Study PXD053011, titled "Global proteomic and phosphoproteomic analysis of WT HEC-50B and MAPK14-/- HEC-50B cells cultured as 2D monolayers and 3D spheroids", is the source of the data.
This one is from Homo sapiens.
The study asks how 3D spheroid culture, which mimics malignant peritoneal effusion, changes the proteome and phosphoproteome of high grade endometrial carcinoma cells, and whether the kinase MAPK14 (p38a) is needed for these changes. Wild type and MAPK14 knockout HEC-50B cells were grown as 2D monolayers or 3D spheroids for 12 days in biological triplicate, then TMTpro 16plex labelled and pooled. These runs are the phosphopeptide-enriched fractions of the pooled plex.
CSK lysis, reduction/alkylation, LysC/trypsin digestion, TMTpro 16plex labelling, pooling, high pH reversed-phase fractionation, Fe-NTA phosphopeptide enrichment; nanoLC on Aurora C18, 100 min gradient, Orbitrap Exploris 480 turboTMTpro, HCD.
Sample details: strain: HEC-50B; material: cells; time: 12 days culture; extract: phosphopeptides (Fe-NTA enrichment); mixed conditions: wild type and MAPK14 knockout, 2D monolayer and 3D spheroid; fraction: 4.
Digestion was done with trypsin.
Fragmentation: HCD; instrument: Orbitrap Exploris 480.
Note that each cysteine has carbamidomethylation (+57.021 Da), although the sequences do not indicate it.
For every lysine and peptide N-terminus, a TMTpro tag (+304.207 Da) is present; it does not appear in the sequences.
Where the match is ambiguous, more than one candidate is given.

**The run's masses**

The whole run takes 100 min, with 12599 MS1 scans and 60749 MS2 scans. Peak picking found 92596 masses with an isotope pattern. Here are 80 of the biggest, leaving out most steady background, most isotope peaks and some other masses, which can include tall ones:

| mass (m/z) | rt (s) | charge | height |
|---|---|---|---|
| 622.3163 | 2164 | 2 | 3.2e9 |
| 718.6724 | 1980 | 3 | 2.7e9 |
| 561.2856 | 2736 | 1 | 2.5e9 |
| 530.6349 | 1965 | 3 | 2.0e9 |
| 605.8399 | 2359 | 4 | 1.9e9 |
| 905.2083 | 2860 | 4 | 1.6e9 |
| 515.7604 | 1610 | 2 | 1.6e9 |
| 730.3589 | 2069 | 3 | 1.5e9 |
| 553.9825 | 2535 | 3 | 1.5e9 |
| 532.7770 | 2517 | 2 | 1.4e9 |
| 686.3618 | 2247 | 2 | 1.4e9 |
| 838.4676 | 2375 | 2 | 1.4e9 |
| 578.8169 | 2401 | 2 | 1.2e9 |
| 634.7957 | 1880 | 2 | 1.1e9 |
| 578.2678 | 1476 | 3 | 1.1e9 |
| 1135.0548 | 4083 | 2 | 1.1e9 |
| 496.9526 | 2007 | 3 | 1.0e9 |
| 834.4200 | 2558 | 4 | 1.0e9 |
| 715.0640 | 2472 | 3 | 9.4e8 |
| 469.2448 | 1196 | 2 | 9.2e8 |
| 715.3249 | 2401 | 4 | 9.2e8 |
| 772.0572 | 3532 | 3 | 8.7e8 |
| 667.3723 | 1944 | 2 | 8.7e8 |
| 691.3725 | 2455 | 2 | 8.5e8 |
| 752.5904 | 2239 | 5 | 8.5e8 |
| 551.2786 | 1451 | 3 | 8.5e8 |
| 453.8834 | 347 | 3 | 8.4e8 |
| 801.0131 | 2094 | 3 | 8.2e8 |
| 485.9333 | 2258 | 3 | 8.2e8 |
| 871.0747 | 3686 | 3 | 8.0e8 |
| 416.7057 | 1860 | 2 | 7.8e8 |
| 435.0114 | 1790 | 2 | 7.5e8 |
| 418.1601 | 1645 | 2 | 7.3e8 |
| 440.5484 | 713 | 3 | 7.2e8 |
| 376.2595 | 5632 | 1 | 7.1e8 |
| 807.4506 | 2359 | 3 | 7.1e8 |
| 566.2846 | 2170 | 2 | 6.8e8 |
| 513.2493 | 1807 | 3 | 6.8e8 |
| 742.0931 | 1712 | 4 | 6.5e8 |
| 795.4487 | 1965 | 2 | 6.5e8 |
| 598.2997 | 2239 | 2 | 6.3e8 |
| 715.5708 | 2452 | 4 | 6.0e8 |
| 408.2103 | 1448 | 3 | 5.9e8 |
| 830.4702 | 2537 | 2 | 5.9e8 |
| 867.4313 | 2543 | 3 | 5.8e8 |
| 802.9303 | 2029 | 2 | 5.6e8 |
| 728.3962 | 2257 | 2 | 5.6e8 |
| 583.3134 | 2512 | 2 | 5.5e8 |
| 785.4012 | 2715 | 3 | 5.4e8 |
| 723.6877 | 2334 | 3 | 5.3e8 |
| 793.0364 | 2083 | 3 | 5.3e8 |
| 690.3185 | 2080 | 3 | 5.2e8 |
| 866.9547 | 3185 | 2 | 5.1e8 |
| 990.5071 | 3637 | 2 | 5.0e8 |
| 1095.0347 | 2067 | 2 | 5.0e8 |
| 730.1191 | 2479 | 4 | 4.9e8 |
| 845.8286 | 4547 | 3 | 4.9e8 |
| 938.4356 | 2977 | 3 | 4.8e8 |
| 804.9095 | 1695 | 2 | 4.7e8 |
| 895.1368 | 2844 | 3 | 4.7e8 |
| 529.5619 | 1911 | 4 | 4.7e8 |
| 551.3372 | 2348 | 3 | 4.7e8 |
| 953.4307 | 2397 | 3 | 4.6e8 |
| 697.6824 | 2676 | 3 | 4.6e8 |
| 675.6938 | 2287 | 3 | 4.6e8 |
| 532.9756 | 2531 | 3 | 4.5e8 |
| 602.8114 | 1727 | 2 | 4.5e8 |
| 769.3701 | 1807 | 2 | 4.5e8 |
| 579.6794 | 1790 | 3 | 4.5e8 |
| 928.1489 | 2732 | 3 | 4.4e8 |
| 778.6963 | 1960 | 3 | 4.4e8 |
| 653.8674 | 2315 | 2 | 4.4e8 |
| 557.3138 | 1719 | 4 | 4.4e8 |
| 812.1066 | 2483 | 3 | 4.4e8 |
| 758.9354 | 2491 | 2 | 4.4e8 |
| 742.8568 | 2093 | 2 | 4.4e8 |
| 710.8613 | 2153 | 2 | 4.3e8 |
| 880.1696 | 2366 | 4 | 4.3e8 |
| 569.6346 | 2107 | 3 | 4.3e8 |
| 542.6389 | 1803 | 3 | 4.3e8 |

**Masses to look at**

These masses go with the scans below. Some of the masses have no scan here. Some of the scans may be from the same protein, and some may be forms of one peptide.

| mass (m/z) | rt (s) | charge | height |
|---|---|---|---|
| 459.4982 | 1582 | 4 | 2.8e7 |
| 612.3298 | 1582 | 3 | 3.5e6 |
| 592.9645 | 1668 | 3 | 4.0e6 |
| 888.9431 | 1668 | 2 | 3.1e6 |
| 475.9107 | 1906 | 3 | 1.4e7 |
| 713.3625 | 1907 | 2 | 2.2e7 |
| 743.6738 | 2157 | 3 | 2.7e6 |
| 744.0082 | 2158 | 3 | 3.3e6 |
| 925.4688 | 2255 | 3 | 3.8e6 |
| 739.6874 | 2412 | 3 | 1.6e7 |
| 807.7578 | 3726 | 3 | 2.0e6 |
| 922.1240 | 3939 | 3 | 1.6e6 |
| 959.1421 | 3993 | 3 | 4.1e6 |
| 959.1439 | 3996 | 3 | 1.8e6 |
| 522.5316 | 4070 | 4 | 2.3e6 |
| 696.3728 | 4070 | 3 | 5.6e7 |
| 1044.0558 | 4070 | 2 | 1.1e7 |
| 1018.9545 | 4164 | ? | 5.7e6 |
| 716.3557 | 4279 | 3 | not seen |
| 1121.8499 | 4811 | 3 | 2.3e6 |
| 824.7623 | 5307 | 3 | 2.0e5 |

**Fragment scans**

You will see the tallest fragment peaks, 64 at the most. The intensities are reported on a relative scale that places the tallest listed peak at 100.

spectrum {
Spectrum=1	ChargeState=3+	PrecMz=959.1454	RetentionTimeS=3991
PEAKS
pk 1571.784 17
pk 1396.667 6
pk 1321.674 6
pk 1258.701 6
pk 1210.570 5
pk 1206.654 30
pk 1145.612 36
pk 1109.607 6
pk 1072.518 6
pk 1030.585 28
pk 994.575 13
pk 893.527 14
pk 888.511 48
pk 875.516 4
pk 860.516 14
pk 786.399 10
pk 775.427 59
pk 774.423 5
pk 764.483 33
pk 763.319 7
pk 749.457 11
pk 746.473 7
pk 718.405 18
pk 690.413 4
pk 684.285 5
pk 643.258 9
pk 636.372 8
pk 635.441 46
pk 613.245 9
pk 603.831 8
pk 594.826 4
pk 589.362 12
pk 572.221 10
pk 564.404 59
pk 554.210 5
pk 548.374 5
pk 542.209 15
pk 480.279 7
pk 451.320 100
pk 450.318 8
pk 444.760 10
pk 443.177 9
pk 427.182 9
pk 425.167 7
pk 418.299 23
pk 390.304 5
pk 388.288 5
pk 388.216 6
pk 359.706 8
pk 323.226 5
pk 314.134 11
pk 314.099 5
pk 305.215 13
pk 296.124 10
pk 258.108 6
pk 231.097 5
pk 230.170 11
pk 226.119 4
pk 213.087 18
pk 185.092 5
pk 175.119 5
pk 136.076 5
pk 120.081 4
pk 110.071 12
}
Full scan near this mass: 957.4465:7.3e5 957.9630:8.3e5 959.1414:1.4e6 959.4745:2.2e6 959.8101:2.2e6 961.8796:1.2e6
Suggested sequence: IGNEGLAADLT[+79.9663]DDPDTEEALK
Confidence in the match: 0.99
Source protein: Striatin-3 (STRN3, Q13033)
Explained peaks:
451.32,y1
564.40,y2
635.44,y3
764.48,y4
893.53,y5
994.58,y6
1109.61,y7
1206.65,y8
603.83,y8(2+)
1321.67,y9
418.30,b1
589.36,b3
718.41,b4
775.43,b5
888.51,b6
1030.59,b8
1145.61,b9
1258.70,b10
746.47,y4-H2O
875.52,y5-H2O
594.83,y8-H2O(2+)
1571.78,b13-H3PO4
390.30,a1
690.41,a4
860.52,a6
185.09,internal DP-CO
213.09,internal DP
231.10,internal TE
258.11,internal AAD
296.12,internal PDT-H2O
314.13,internal PDT
443.18,internal PDTE
572.22,internal PDTEE
643.26,internal PDTEEA
305.22,tag ion

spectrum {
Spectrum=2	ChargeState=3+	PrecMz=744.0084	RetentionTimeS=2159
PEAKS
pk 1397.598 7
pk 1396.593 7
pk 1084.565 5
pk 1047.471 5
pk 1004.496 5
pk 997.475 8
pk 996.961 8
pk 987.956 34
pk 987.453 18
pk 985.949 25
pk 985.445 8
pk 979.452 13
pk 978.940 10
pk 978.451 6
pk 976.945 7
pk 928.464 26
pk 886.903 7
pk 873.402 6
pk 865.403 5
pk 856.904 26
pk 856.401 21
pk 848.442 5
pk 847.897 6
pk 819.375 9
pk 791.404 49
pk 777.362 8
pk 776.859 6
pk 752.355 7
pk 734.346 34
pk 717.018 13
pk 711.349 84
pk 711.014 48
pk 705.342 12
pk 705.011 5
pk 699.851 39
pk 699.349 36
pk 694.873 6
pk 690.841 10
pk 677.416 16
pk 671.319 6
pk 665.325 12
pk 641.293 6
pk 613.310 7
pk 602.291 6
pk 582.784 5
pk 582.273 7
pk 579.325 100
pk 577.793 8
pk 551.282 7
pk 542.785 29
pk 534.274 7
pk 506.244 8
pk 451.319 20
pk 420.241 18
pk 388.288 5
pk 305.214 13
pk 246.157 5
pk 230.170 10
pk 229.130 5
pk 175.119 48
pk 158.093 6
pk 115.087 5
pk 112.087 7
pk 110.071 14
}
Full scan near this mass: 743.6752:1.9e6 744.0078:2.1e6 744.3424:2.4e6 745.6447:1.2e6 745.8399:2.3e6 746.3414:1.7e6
Suggested sequence: DMNS[+79.9663]PTDRHPDGYLAR picked at isotope +1
Confidence in the match: 0.98
Source protein: SLIT-ROBO Rho GTPase-activating protein 1 (SRGAP1, Q7Z6B7)
Explained peaks:
175.12,y1
246.16,y2
579.33,y5
791.40,y7
928.46,y8
1084.57,y9
542.79,y9(2+)
699.35,y12(2+)
420.24,b1
551.28,b2
665.33,b3
158.09,y1-NH3
229.13,y2-NH3
534.27,y9-NH3(2+)
690.84,y12-NH3(2+)
856.40,y15-H3PO4(2+)
734.35,b4-H3PO4
1047.47,b7-H3PO4
602.29,b8-H3PO4(2+)
776.86,b11-H3PO4(2+)
886.90,b13-H3PO4(2+)
711.01,precursor-H3PO4(3+)
506.24,internal DRHP
110.07,immonium H
112.09,immonium R-NH3
305.21,tag ion
699.85,y12(2+) M+1
711.35,precursor-H3PO4(3+) M+1
777.36,b11-H3PO4(2+) M+1
856.90,y15-H3PO4(2+) M+1

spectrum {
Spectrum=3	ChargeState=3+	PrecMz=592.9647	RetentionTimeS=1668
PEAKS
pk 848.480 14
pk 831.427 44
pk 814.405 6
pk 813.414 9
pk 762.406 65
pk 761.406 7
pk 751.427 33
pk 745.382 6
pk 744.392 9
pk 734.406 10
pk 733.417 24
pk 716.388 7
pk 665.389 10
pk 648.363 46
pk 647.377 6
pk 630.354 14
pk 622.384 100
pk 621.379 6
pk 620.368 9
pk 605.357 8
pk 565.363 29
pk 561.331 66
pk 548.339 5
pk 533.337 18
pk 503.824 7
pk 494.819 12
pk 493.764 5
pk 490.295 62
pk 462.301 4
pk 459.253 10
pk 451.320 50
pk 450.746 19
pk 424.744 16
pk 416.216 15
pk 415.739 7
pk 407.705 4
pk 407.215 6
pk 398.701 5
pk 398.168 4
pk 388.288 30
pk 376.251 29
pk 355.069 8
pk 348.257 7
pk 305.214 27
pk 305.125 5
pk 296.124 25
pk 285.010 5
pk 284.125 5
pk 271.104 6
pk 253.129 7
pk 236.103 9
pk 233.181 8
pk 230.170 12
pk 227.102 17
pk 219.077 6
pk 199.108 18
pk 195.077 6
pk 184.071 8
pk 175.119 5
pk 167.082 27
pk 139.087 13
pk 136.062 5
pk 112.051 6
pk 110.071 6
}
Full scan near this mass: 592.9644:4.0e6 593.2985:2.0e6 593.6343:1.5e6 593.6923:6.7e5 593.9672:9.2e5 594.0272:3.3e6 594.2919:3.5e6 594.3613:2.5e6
Suggested sequence: ANASNS[+79.9663]PEGNK
Confidence in the match: 0.99
Source protein: Zinc finger protein 800 (ZNF800, Q2TB10)
Explained peaks:
451.32,y1
565.36,y2
622.38,y3
751.43,y4
848.48,y5
424.74,y5(2+)
376.25,b1
490.30,b2
561.33,b3
648.36,b4
762.41,b5
548.34,y2-NH3
605.36,y3-NH3
733.42,y4-H2O
734.41,y4-NH3
415.74,y5-H2O(2+)
459.25,y6-H3PO4(2+)
630.35,b4-H2O
744.39,b5-H2O
745.38,b5-NH3
831.43,b6-H3PO4
348.26,a1
462.30,a2
533.34,a3
620.37,a4
199.11,internal PE-CO
227.10,internal PE
284.13,internal PEG
398.17,internal PEGN
305.21,tag ion

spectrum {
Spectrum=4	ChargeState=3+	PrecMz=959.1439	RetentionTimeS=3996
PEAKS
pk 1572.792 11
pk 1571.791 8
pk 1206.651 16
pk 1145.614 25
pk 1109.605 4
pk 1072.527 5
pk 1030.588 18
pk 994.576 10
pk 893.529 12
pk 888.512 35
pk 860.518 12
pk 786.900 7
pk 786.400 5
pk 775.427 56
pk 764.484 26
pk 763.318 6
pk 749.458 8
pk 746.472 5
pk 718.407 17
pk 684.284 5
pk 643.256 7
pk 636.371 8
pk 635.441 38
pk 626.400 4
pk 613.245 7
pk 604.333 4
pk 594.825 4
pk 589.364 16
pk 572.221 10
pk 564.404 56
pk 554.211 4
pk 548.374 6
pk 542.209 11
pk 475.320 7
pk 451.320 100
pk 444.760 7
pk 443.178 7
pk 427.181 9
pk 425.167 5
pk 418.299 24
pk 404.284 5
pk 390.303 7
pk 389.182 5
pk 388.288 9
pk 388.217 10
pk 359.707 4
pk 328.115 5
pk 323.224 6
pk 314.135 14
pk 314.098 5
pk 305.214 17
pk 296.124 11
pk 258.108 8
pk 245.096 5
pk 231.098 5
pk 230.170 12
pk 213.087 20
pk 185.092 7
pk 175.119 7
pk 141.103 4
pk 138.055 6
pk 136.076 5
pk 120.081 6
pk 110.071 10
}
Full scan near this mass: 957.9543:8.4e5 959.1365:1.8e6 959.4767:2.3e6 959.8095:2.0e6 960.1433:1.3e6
The same precursor as scan 1 and at about the same time. Recurring here: that scan's y1, y2, y3, y4, y5, y6, y7 and y8.
Suggested sequence: IGNEGLAADLT[+79.9663]DDPDTEEALK
Confidence in the match: 0.99
Source protein: Striatin-3 (STRN3, Q13033)
Explained peaks:
451.32,y1
564.40,y2
635.44,y3
764.48,y4
893.53,y5
994.58,y6
1109.61,y7
1206.65,y8
418.30,b1
475.32,b2
589.36,b3
718.41,b4
775.43,b5
888.51,b6
1030.59,b8
1145.61,b9
746.47,y4-H2O
594.83,y8-H2O(2+)
1571.79,b13-H3PO4
390.30,a1
860.52,a6
185.09,internal DP-CO
213.09,internal DP
231.10,internal TE
258.11,internal AAD
296.12,internal PDT-H2O
314.14,internal PDT
328.12,internal DDP
443.18,internal PDTE
572.22,internal PDTEE
643.26,internal PDTEEA
305.21,tag ion
1572.79,b13-H3PO4 M+1

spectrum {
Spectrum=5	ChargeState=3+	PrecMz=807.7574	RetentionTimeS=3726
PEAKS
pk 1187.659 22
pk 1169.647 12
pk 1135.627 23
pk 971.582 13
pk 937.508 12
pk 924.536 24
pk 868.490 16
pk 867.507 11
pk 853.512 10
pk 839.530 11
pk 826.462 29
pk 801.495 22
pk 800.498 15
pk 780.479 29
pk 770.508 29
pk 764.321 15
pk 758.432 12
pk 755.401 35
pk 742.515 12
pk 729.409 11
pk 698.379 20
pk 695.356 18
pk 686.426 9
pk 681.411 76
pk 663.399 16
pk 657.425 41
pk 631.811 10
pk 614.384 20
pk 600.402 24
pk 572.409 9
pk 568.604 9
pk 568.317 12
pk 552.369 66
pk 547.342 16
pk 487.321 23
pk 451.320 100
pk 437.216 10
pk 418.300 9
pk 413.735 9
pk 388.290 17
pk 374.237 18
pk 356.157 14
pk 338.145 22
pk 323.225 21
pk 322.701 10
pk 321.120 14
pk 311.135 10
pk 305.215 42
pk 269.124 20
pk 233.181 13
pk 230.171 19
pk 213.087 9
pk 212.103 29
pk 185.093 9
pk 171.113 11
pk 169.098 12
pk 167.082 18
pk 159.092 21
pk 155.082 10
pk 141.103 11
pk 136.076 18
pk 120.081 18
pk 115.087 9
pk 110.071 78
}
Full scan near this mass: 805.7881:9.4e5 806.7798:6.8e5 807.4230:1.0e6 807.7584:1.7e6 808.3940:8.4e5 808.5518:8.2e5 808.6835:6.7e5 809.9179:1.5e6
Suggested sequence: S[+79.9663]LLGLSNSEPNGSVETK picked at isotope +1
Confidence in the match: 0.99
Source protein: Striatin-3 (STRN3, Q13033)
Explained peaks:
451.32,y1
552.37,y2
681.41,y3
780.48,y4
867.51,y5
924.54,y6
1135.63,y8
568.32,y8(2+)
698.38,b3
755.40,b4
868.49,b5
663.40,y3-H2O
487.32,b2-H3PO4
600.40,b3-H3PO4
657.43,b4-H3PO4
770.51,b5-H3PO4
937.51,b6-H2O
971.58,b7-H3PO4
1187.66,b9-H3PO4
171.11,internal LG
212.10,internal PN
269.12,internal PNG
356.16,internal PNGS
305.22,tag ion

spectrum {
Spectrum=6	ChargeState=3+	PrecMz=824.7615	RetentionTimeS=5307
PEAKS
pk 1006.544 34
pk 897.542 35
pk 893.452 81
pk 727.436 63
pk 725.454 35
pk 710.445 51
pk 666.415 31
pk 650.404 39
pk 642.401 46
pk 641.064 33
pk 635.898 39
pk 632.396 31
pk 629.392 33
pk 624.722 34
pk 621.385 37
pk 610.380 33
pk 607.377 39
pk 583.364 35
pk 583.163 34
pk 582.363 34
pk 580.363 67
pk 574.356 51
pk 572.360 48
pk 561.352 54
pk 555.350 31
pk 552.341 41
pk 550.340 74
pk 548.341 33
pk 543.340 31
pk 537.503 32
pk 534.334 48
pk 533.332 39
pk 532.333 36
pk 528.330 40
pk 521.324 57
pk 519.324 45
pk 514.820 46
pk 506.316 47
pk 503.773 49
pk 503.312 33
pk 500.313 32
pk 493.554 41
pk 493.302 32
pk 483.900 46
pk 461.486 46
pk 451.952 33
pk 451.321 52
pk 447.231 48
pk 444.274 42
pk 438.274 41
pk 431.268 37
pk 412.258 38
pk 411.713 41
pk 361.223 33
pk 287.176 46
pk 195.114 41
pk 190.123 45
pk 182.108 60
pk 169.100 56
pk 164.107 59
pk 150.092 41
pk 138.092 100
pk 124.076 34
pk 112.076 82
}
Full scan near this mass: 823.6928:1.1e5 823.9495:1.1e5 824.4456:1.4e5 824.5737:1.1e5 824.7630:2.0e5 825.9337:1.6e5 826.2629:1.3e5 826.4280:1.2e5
Suggested sequence: STEAEALAS[+79.9663]SLMGLFEK
Confidence in the match: 0.45
Other contenders: STEAEALASS[+79.9663]LMGLFEK [0.35]; other [0.20]
Too few site-determining ions to place the modification firmly.
Source protein: Rab GDP dissociation inhibitor beta (GDI2, P50395), if the peptide is right
Explained peaks for the leading candidate:
451.32,y1
580.36,y2
727.44,y3
897.54,y5
493.30,b2
893.45,b6
1006.54,b7
412.26,y4-NH3(2+)

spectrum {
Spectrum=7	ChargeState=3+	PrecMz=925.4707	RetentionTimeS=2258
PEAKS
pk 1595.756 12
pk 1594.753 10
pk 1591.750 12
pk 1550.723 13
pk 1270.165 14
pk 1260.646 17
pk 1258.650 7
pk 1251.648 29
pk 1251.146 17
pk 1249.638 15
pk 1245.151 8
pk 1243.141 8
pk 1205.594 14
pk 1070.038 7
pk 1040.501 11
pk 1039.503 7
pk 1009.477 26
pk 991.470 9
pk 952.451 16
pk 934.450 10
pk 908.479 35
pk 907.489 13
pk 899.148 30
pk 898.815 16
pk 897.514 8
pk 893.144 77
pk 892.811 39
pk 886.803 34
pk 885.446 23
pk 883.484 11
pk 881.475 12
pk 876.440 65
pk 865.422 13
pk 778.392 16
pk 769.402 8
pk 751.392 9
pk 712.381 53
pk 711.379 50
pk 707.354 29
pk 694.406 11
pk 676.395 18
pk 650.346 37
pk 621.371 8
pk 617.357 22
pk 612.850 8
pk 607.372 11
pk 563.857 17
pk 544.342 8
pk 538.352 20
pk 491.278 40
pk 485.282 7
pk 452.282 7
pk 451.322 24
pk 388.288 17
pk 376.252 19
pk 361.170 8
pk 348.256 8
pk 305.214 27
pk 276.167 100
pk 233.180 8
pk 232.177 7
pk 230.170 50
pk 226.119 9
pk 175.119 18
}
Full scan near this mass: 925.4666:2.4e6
Suggested sequence: ADSEASSGPVTEDKSS[+79.9663]SK
Confidence in the match: 0.80
Other contenders: ADSEASSGPVTEDKS[+79.9663]SSK [0.15]
Too few site-determining ions to place the modification firmly.
Source protein: SLIT-ROBO Rho GTPase-activating protein 1 (SRGAP1, Q7Z6B7)
Explained peaks for the leading candidate:
451.32,y1
538.35,y2
612.85,y5(2+)
376.25,b1
491.28,b2
707.35,b4
778.39,b5
865.42,b6
952.45,b7
1009.48,b8
1205.59,b10
1550.72,b13
607.37,y3-H3PO4
694.41,y4-H3PO4
563.86,y5-H3PO4(2+)
621.37,y6-H3PO4(2+)
934.45,b7-H2O
991.47,b8-H2O
1070.04,b16-H3PO4(2+)
348.26,a1
892.81,precursor-H3PO4(3+)
305.21,tag ion
893.14,precursor-H3PO4(3+) M+1

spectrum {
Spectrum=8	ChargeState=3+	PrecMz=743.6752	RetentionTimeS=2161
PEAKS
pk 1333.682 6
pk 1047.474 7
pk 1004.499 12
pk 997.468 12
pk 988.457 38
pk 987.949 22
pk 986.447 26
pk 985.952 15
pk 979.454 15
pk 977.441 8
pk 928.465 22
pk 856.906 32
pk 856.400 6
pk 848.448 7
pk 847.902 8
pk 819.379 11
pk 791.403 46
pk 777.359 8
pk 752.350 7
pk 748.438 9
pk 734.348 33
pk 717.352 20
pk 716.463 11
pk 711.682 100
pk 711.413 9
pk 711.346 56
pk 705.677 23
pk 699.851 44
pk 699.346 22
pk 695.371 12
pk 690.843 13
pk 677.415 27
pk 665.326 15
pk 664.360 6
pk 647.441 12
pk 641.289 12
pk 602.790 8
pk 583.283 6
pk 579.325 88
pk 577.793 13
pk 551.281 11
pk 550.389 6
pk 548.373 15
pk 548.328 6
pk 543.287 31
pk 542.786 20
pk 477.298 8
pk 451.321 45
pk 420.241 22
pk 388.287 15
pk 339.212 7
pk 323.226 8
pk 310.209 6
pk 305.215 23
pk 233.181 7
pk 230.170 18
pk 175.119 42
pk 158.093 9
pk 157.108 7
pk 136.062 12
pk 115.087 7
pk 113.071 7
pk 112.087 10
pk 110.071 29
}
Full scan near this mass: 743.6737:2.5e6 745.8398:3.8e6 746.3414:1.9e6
Suggested sequence: DMNS[+79.9663]PTDRHPDGYLAR
Confidence in the match: 0.95
Source protein: SLIT-ROBO Rho GTPase-activating protein 1 (SRGAP1, Q7Z6B7)
Explained peaks:
175.12,y1
579.33,y5
791.40,y7
928.47,y8
542.79,y9(2+)
699.35,y12(2+)
420.24,b1
551.28,b2
665.33,b3
157.11,y1-H2O
158.09,y1-NH3
690.84,y12-NH3(2+)
856.40,y15-H3PO4(2+)
734.35,b4-H3PO4
1047.47,b7-H3PO4
110.07,immonium H
112.09,immonium R-NH3
305.22,tag ion

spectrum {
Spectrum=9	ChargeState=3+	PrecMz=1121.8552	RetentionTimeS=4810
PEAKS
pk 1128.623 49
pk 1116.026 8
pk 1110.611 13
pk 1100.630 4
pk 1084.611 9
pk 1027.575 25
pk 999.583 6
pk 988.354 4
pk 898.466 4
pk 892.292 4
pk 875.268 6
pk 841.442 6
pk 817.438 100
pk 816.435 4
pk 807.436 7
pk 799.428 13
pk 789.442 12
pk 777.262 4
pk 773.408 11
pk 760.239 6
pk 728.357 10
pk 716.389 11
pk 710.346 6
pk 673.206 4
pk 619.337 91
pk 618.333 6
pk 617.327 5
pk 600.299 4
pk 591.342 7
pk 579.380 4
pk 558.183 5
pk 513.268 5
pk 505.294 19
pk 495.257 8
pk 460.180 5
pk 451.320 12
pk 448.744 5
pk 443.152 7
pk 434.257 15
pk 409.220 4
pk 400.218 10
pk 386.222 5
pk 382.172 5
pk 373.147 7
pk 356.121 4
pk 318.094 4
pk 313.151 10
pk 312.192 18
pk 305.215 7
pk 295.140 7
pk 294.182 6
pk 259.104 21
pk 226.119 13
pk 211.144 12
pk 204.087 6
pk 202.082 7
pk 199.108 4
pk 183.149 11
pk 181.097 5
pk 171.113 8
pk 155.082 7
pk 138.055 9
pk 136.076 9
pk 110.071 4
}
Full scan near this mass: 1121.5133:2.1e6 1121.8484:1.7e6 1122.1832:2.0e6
Suggested sequence: EANPTPLTPGASSLSQLGAYLDSDDSNGS[+79.9663]N picked at isotope +1
Confidence in the match: 0.85
Other contenders: other [0.15]
Source protein: Splicing factor YJU2 (YJU2, Q9BW85)
Explained peaks:
434.26,b1
505.29,b2
619.34,b3
716.39,b4
817.44,b5
1027.58,b7
1128.62,b8
202.08,y2-H3PO4
259.10,y3-H3PO4
373.15,y4-H3PO4
460.18,y5-H3PO4
777.26,y8-H3PO4
892.29,y9-H3PO4
799.43,b5-H2O
1110.61,b8-H2O
591.34,a3
789.44,a5
999.58,a7
1100.63,a8
155.08,internal PG
171.11,internal LG
181.10,internal PT-H2O
183.15,internal PL-CO
199.11,internal PT
211.14,internal PL
226.12,internal PGA
294.18,internal TPL-H2O
295.14,internal NPT-H2O
312.19,internal TPL
313.15,internal NPT
318.09,internal DSD
513.27,internal PGASSL
136.08,immonium Y
305.22,tag ion

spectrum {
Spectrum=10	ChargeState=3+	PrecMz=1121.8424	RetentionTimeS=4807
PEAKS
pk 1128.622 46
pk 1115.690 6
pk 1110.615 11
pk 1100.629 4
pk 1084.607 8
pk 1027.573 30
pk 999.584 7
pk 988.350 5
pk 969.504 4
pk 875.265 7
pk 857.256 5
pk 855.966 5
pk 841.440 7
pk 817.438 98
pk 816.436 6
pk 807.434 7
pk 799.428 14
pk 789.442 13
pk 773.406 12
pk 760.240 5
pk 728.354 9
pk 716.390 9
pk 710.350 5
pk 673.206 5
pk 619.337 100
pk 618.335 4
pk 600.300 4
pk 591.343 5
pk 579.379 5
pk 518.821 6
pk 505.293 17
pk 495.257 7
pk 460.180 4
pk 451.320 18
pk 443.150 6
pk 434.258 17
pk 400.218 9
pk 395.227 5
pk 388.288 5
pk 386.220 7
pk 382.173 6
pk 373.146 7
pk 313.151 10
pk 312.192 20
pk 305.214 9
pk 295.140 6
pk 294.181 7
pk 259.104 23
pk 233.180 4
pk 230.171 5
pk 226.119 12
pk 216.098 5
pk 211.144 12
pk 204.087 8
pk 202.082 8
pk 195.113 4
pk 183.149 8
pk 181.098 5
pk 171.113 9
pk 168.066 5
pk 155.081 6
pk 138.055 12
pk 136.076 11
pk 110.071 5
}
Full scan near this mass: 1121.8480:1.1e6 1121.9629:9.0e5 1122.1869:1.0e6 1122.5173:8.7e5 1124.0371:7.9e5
Suggested sequence: EANPTPLTPGASSLSQLGAYLDSDDSNGS[+79.9663]N picked at isotope +1
Confidence in the match: 0.80
Other contenders: other [0.20]
Source protein: Splicing factor YJU2 (YJU2, Q9BW85), if the peptide is right
Explained peaks:
434.26,b1
505.29,b2
619.34,b3
716.39,b4
817.44,b5
1027.57,b7
1128.62,b8
202.08,y2-H3PO4
259.10,y3-H3PO4
373.15,y4-H3PO4
460.18,y5-H3PO4
799.43,b5-H2O
1110.62,b8-H2O
591.34,a3
789.44,a5
999.58,a7
1100.63,a8
155.08,internal PG
171.11,internal LG
183.15,internal PL-CO
211.14,internal PL
216.10,internal SQ
226.12,internal PGA
294.18,internal TPL-H2O
295.14,internal NPT-H2O
312.19,internal TPL
313.15,internal NPT
136.08,immonium Y
305.21,tag ion

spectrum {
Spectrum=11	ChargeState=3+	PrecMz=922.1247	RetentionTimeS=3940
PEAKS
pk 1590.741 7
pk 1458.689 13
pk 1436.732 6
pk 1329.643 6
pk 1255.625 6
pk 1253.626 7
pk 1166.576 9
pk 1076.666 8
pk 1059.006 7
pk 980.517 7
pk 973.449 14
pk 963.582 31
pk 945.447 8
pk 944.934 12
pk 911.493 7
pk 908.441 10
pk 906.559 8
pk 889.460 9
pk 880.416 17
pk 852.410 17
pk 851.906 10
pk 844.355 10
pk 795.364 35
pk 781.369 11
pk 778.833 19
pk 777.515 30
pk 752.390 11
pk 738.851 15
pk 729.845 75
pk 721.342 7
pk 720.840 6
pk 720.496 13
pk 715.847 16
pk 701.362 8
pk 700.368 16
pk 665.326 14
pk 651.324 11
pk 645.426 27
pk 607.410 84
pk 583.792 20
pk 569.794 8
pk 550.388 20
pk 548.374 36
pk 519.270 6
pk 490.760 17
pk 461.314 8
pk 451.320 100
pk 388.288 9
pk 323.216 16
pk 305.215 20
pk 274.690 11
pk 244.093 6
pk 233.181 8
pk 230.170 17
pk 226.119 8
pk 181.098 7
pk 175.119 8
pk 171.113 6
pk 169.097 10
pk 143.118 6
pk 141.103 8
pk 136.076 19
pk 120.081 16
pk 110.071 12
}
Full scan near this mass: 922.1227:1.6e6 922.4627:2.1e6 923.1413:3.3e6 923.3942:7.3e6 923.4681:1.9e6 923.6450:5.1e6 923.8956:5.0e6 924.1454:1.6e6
Suggested sequence: RTGYES[+79.9663]GEYEMLGEGLGVK picked at isotope +1
Confidence in the match: 0.99
Source protein: Dynactin subunit 2 (DCTN2, Q13561)
Explained peaks:
451.32,y1
550.39,y2
607.41,y3
720.50,y4
777.52,y5
906.56,y6
963.58,y7
1076.67,y8
461.31,b1
911.49,b5
778.83,b10(2+)
844.36,b11(2+)
980.52,b6-H3PO4
490.76,b6-H3PO4(2+)
519.27,b7-H3PO4(2+)
1166.58,b8-H3PO4
583.79,b8-H3PO4(2+)
1329.64,b9-H3PO4
665.33,b9-H3PO4(2+)
1458.69,b10-H3PO4
729.85,b10-H3PO4(2+)
795.36,b11-H3PO4(2+)
851.91,b12-H3PO4(2+)
880.42,b13-H3PO4(2+)
944.93,b14-H3PO4(2+)
973.45,b15-H3PO4(2+)
143.12,internal LG-CO
171.11,internal LG
244.09,internal GEG
136.08,immonium Y
305.22,tag ion
852.41,b12-H3PO4(2+) M+1

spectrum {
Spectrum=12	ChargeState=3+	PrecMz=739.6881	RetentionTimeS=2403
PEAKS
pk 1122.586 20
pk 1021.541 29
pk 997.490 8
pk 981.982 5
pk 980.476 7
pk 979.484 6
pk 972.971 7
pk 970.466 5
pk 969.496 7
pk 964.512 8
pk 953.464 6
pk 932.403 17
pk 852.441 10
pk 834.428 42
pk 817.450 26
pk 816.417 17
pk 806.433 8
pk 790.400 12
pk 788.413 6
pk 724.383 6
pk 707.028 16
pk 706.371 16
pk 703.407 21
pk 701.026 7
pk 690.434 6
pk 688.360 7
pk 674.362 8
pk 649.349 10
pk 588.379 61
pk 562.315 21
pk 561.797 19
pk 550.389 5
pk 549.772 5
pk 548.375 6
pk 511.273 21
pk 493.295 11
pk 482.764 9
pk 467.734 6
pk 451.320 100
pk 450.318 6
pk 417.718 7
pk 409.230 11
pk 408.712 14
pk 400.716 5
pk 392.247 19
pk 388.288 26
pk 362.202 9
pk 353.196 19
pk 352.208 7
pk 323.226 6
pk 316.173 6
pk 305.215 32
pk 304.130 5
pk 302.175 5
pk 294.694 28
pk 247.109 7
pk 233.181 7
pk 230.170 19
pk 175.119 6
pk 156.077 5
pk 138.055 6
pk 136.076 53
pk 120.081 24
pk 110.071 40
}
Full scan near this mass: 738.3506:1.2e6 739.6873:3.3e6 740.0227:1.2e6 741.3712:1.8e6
Suggested sequence: STS[+79.9663]SGQYTGFNDHK
Confidence in the match: 0.65
Other contenders: STSS[+79.9663]GQYTGFNDHK [0.30]
Too few site-determining ions to place the modification firmly.
Source protein: SLIT-ROBO Rho GTPase-activating protein 1 (SRGAP1, Q7Z6B7)
Explained peaks for the leading candidate:
451.32,y1
588.38,y2
294.69,y2(2+)
703.41,y3
352.21,y3(2+)
817.45,y4
409.23,y4(2+)
964.51,y5
482.76,y5(2+)
1021.54,y6
511.27,y6(2+)
1122.59,y7
561.80,y7(2+)
392.25,b1
493.30,b2
932.40,b6
400.72,y4-NH3(2+)
562.32,b3-H3PO4
649.35,b4-H3PO4
706.37,b5-H3PO4
834.43,b6-H3PO4
997.49,b7-H3PO4
707.03,precursor-H3PO4(3+)
110.07,immonium H
120.08,immonium F
136.08,immonium Y
305.22,tag ion

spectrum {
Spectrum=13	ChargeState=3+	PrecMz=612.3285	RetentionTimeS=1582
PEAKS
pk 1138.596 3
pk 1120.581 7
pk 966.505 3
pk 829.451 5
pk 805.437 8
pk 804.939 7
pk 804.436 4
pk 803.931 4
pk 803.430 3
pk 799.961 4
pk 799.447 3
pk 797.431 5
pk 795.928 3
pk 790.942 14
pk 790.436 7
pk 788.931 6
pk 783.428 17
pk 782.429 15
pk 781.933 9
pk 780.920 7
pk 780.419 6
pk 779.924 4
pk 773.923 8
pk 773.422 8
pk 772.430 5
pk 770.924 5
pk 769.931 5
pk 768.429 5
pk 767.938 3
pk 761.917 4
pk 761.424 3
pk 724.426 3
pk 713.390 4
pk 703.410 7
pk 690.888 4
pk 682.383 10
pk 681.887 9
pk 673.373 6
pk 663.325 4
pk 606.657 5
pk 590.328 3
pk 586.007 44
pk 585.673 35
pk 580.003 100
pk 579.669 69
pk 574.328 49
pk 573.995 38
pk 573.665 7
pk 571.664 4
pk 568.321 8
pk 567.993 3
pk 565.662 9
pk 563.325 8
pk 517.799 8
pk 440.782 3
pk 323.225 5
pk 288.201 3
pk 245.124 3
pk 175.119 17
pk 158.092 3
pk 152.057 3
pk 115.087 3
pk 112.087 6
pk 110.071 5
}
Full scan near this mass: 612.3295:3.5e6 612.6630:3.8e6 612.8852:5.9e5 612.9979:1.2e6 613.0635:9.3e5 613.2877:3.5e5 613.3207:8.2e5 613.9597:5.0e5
Suggested sequence: RRPGHGS[+79.9663]LTNISR
Confidence in the match: 0.99
Source protein: SLIT-ROBO Rho GTPase-activating protein 1 (SRGAP1, Q7Z6B7)
Explained peaks:
175.12,y1
590.33,y5
703.41,y6
158.09,y1-NH3
245.12,y2-NH3
772.43,y7-H3PO4
829.45,y8-H3PO4
966.51,y9-H3PO4
1120.58,y11-H3PO4
517.80,b7-H3PO4(2+)
681.89,b10-H3PO4(2+)
781.93,b12-H3PO4(2+)
579.67,precursor-H3PO4(3+)
606.66,precursor-NH3(3+)
110.07,immonium H
112.09,immonium R-NH3
580.00,precursor-H3PO4(3+) M+1
682.38,b10-H3PO4(2+) M+1
782.43,b12-H3PO4(2+) M+1

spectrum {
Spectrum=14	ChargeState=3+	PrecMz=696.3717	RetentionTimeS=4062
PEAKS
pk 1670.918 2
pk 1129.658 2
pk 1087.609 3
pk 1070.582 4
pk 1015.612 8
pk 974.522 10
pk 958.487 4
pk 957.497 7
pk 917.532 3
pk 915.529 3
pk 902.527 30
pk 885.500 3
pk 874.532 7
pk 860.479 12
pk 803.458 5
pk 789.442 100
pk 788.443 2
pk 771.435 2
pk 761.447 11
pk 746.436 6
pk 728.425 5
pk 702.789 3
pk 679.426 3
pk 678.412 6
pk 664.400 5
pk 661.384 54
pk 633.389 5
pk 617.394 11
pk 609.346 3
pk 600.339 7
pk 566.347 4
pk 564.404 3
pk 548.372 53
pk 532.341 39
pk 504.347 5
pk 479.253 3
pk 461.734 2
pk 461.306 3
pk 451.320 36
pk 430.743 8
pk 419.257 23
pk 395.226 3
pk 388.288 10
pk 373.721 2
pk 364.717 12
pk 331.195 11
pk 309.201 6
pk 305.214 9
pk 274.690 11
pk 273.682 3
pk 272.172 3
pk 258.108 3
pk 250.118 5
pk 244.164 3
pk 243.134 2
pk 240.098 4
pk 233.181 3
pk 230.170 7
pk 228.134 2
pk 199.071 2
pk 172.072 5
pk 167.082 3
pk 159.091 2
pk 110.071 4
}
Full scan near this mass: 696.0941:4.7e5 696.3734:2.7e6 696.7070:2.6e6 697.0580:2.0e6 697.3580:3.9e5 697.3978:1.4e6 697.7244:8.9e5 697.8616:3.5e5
Suggested sequence: NLEQILNGGES[+79.9663]PK
Confidence in the match: 0.99
Source protein: Striatin-3 (STRN3, Q13033)
Explained peaks:
451.32,y1
548.37,y2
274.69,y2(2+)
419.26,b1
532.34,b2
661.38,b3
789.44,b4
902.53,b5
1015.61,b6
1129.66,b7
617.39,y3-H3PO4
309.20,y3-H3PO4(2+)
746.44,y4-H3PO4
373.72,y4-H3PO4(2+)
803.46,y5-H3PO4
860.48,y6-H3PO4
430.74,y6-H3PO4(2+)
974.52,y7-H3PO4
1087.61,y8-H3PO4
771.44,b4-H2O
885.50,b5-NH3
504.35,a2
633.39,a3
761.45,a4
874.53,a5
172.07,internal NG
228.13,internal LN
240.10,internal EQ-H2O
243.13,internal LE
258.11,internal EQ
305.21,tag ion

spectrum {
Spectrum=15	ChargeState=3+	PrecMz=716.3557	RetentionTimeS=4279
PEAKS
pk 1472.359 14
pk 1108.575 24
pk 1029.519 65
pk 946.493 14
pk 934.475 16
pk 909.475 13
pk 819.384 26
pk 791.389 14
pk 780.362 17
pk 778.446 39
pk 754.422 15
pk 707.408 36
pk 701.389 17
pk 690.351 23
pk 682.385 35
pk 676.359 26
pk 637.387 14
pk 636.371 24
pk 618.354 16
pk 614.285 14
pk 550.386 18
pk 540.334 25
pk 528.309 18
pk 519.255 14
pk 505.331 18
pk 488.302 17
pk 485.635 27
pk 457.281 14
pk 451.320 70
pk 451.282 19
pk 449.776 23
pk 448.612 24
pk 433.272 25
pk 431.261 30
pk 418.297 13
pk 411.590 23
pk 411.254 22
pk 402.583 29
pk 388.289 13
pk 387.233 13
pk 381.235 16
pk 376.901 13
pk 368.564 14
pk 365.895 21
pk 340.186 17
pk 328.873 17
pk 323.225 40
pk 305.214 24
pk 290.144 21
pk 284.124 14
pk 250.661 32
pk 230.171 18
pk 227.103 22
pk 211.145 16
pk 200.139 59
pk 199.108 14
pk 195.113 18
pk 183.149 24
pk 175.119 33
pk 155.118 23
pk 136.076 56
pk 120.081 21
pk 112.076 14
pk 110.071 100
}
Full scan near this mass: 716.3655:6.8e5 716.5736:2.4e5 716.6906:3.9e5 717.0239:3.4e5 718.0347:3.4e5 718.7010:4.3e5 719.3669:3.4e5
Suggested sequence: ISMAAYVS[+79.9663]GELEHVTR
Confidence in the match: 0.65
Other contenders: ISMAAY[+79.9663]VSGELEHVTR [0.05]; other [0.30]
Too few site-determining ions to place the modification firmly.
Source protein: ATP-dependent 6-phosphofructokinase, liver type (PFKL, P17858), if the peptide is right
Explained peaks for the leading candidate:
175.12,y1
754.42,y6
418.30,b1
505.33,b2
636.37,b3
707.41,b4
778.45,b5
1108.58,y10-H3PO4
110.07,immonium H
136.08,immonium Y
305.21,tag ion

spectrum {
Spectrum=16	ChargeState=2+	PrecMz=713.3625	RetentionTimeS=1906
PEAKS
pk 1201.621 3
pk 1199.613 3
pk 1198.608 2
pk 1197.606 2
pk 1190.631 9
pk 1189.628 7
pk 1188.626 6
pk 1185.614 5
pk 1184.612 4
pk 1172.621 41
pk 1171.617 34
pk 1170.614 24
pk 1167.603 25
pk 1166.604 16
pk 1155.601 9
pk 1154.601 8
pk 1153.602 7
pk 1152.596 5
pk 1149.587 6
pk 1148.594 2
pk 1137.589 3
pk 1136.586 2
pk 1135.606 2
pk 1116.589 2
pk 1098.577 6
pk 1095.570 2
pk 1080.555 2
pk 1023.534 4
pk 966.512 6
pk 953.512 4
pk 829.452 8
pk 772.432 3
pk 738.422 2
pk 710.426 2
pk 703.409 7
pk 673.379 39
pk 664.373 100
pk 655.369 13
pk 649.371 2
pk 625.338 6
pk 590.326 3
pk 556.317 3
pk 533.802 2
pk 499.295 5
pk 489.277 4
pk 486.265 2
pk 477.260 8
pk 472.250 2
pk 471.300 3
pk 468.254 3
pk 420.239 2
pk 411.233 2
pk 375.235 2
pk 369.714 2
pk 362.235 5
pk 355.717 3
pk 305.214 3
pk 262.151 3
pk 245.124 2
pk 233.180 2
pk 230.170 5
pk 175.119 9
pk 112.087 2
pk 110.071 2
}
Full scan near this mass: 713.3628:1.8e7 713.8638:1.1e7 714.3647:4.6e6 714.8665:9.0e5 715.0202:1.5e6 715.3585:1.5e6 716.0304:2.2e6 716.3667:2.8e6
Relative to scan 13, this peptide measures about 409.25 Da lighter. Recurring here: scan 13's y1, y5 and y6.
Suggested sequence: GHGS[+79.9663]LTNISR
Confidence in the match: 0.99
Source protein: SLIT-ROBO Rho GTPase-activating protein 1 (SRGAP1, Q7Z6B7)
Explained peaks:
175.12,y1
262.15,y2
375.24,y3
489.28,y4
590.33,y5
703.41,y6
362.24,b1
499.30,b2
556.32,b3
245.12,y2-NH3
472.25,y4-NH3
772.43,y7-H3PO4
829.45,y8-H3PO4
966.51,y9-H3PO4
625.34,b4-H3PO4
738.42,b5-H3PO4
369.71,b5-H3PO4(2+)
420.24,b6-H3PO4(2+)
953.51,b7-H3PO4
477.26,b7-H3PO4(2+)
533.80,b8-H3PO4(2+)
471.30,a2
664.37,precursor-H3PO4(2+)
110.07,immonium H
112.09,immonium R-NH3
305.21,tag ion

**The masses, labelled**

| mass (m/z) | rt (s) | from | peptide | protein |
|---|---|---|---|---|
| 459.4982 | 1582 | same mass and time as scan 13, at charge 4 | RRPGHGS[+79.9663]LTNISR | SRGAP1 |
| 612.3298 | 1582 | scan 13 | RRPGHGS[+79.9663]LTNISR | SRGAP1 |
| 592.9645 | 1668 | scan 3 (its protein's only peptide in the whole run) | ANASNS[+79.9663]PEGNK | ZNF800 (rests on one peptide) |
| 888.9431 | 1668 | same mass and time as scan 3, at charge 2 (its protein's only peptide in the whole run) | ANASNS[+79.9663]PEGNK | ZNF800 (rests on one peptide) |
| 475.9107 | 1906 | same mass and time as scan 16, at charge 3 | GHGS[+79.9663]LTNISR | SRGAP1 |
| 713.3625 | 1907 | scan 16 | GHGS[+79.9663]LTNISR | SRGAP1 |
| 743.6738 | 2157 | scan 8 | DMNS[+79.9663]PTDRHPDGYLAR | SRGAP1 |
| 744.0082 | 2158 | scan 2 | DMNS[+79.9663]PTDRHPDGYLAR picked at isotope +1 | SRGAP1 |
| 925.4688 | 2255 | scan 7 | ADSEASSGPVTEDKSS[+79.9663]SK (site uncertain) | SRGAP1 |
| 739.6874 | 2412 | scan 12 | STS[+79.9663]SGQYTGFNDHK (site uncertain) | SRGAP1 |
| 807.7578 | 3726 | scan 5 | S[+79.9663]LLGLSNSEPNGSVETK picked at isotope +1 | STRN3 |
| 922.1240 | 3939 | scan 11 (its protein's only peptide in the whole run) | RTGYES[+79.9663]GEYEMLGEGLGVK picked at isotope +1 | DCTN2 (rests on one peptide) |
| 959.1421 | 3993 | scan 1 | IGNEGLAADLT[+79.9663]DDPDTEEALK | STRN3 |
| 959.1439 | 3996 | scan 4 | IGNEGLAADLT[+79.9663]DDPDTEEALK | STRN3 |
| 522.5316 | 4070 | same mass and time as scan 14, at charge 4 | NLEQILNGGES[+79.9663]PK | STRN3 |
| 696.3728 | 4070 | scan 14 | NLEQILNGGES[+79.9663]PK | STRN3 |
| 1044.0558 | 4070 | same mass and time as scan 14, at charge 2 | NLEQILNGGES[+79.9663]PK | STRN3 |
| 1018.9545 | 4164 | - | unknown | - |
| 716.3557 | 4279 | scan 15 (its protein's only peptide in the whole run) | ISMAAYVS[+79.9663]GELEHVTR (uncertain) | PFKL, if the peptide is right (rests on one peptide) |
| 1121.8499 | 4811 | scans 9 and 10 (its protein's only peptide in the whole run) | EANPTPLTPGASSLSQLGAYLDSDDSNGS[+79.9663]N picked at isotope +1 | YJU2 (rests on one peptide) |
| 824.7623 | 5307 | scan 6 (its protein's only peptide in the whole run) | STEAEALAS[+79.9663]SLMGLFEK (only a guess) | GDI2, if the peptide is right (rests on one peptide) |

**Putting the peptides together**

- Scans 1, 4, 5 and 14: 3 peptides of Striatin-3 (STRN3, Q13033). These scans cover residues 202-231 and 283-303 of its 797 residues.
- Scans 2, 7, 8, 12, 13 and 16: 5 peptides of SLIT-ROBO Rho GTPase-activating protein 1 (SRGAP1, Q7Z6B7). These scans cover residues 814-847, 911-923 and 938-951 of its 1085 residues.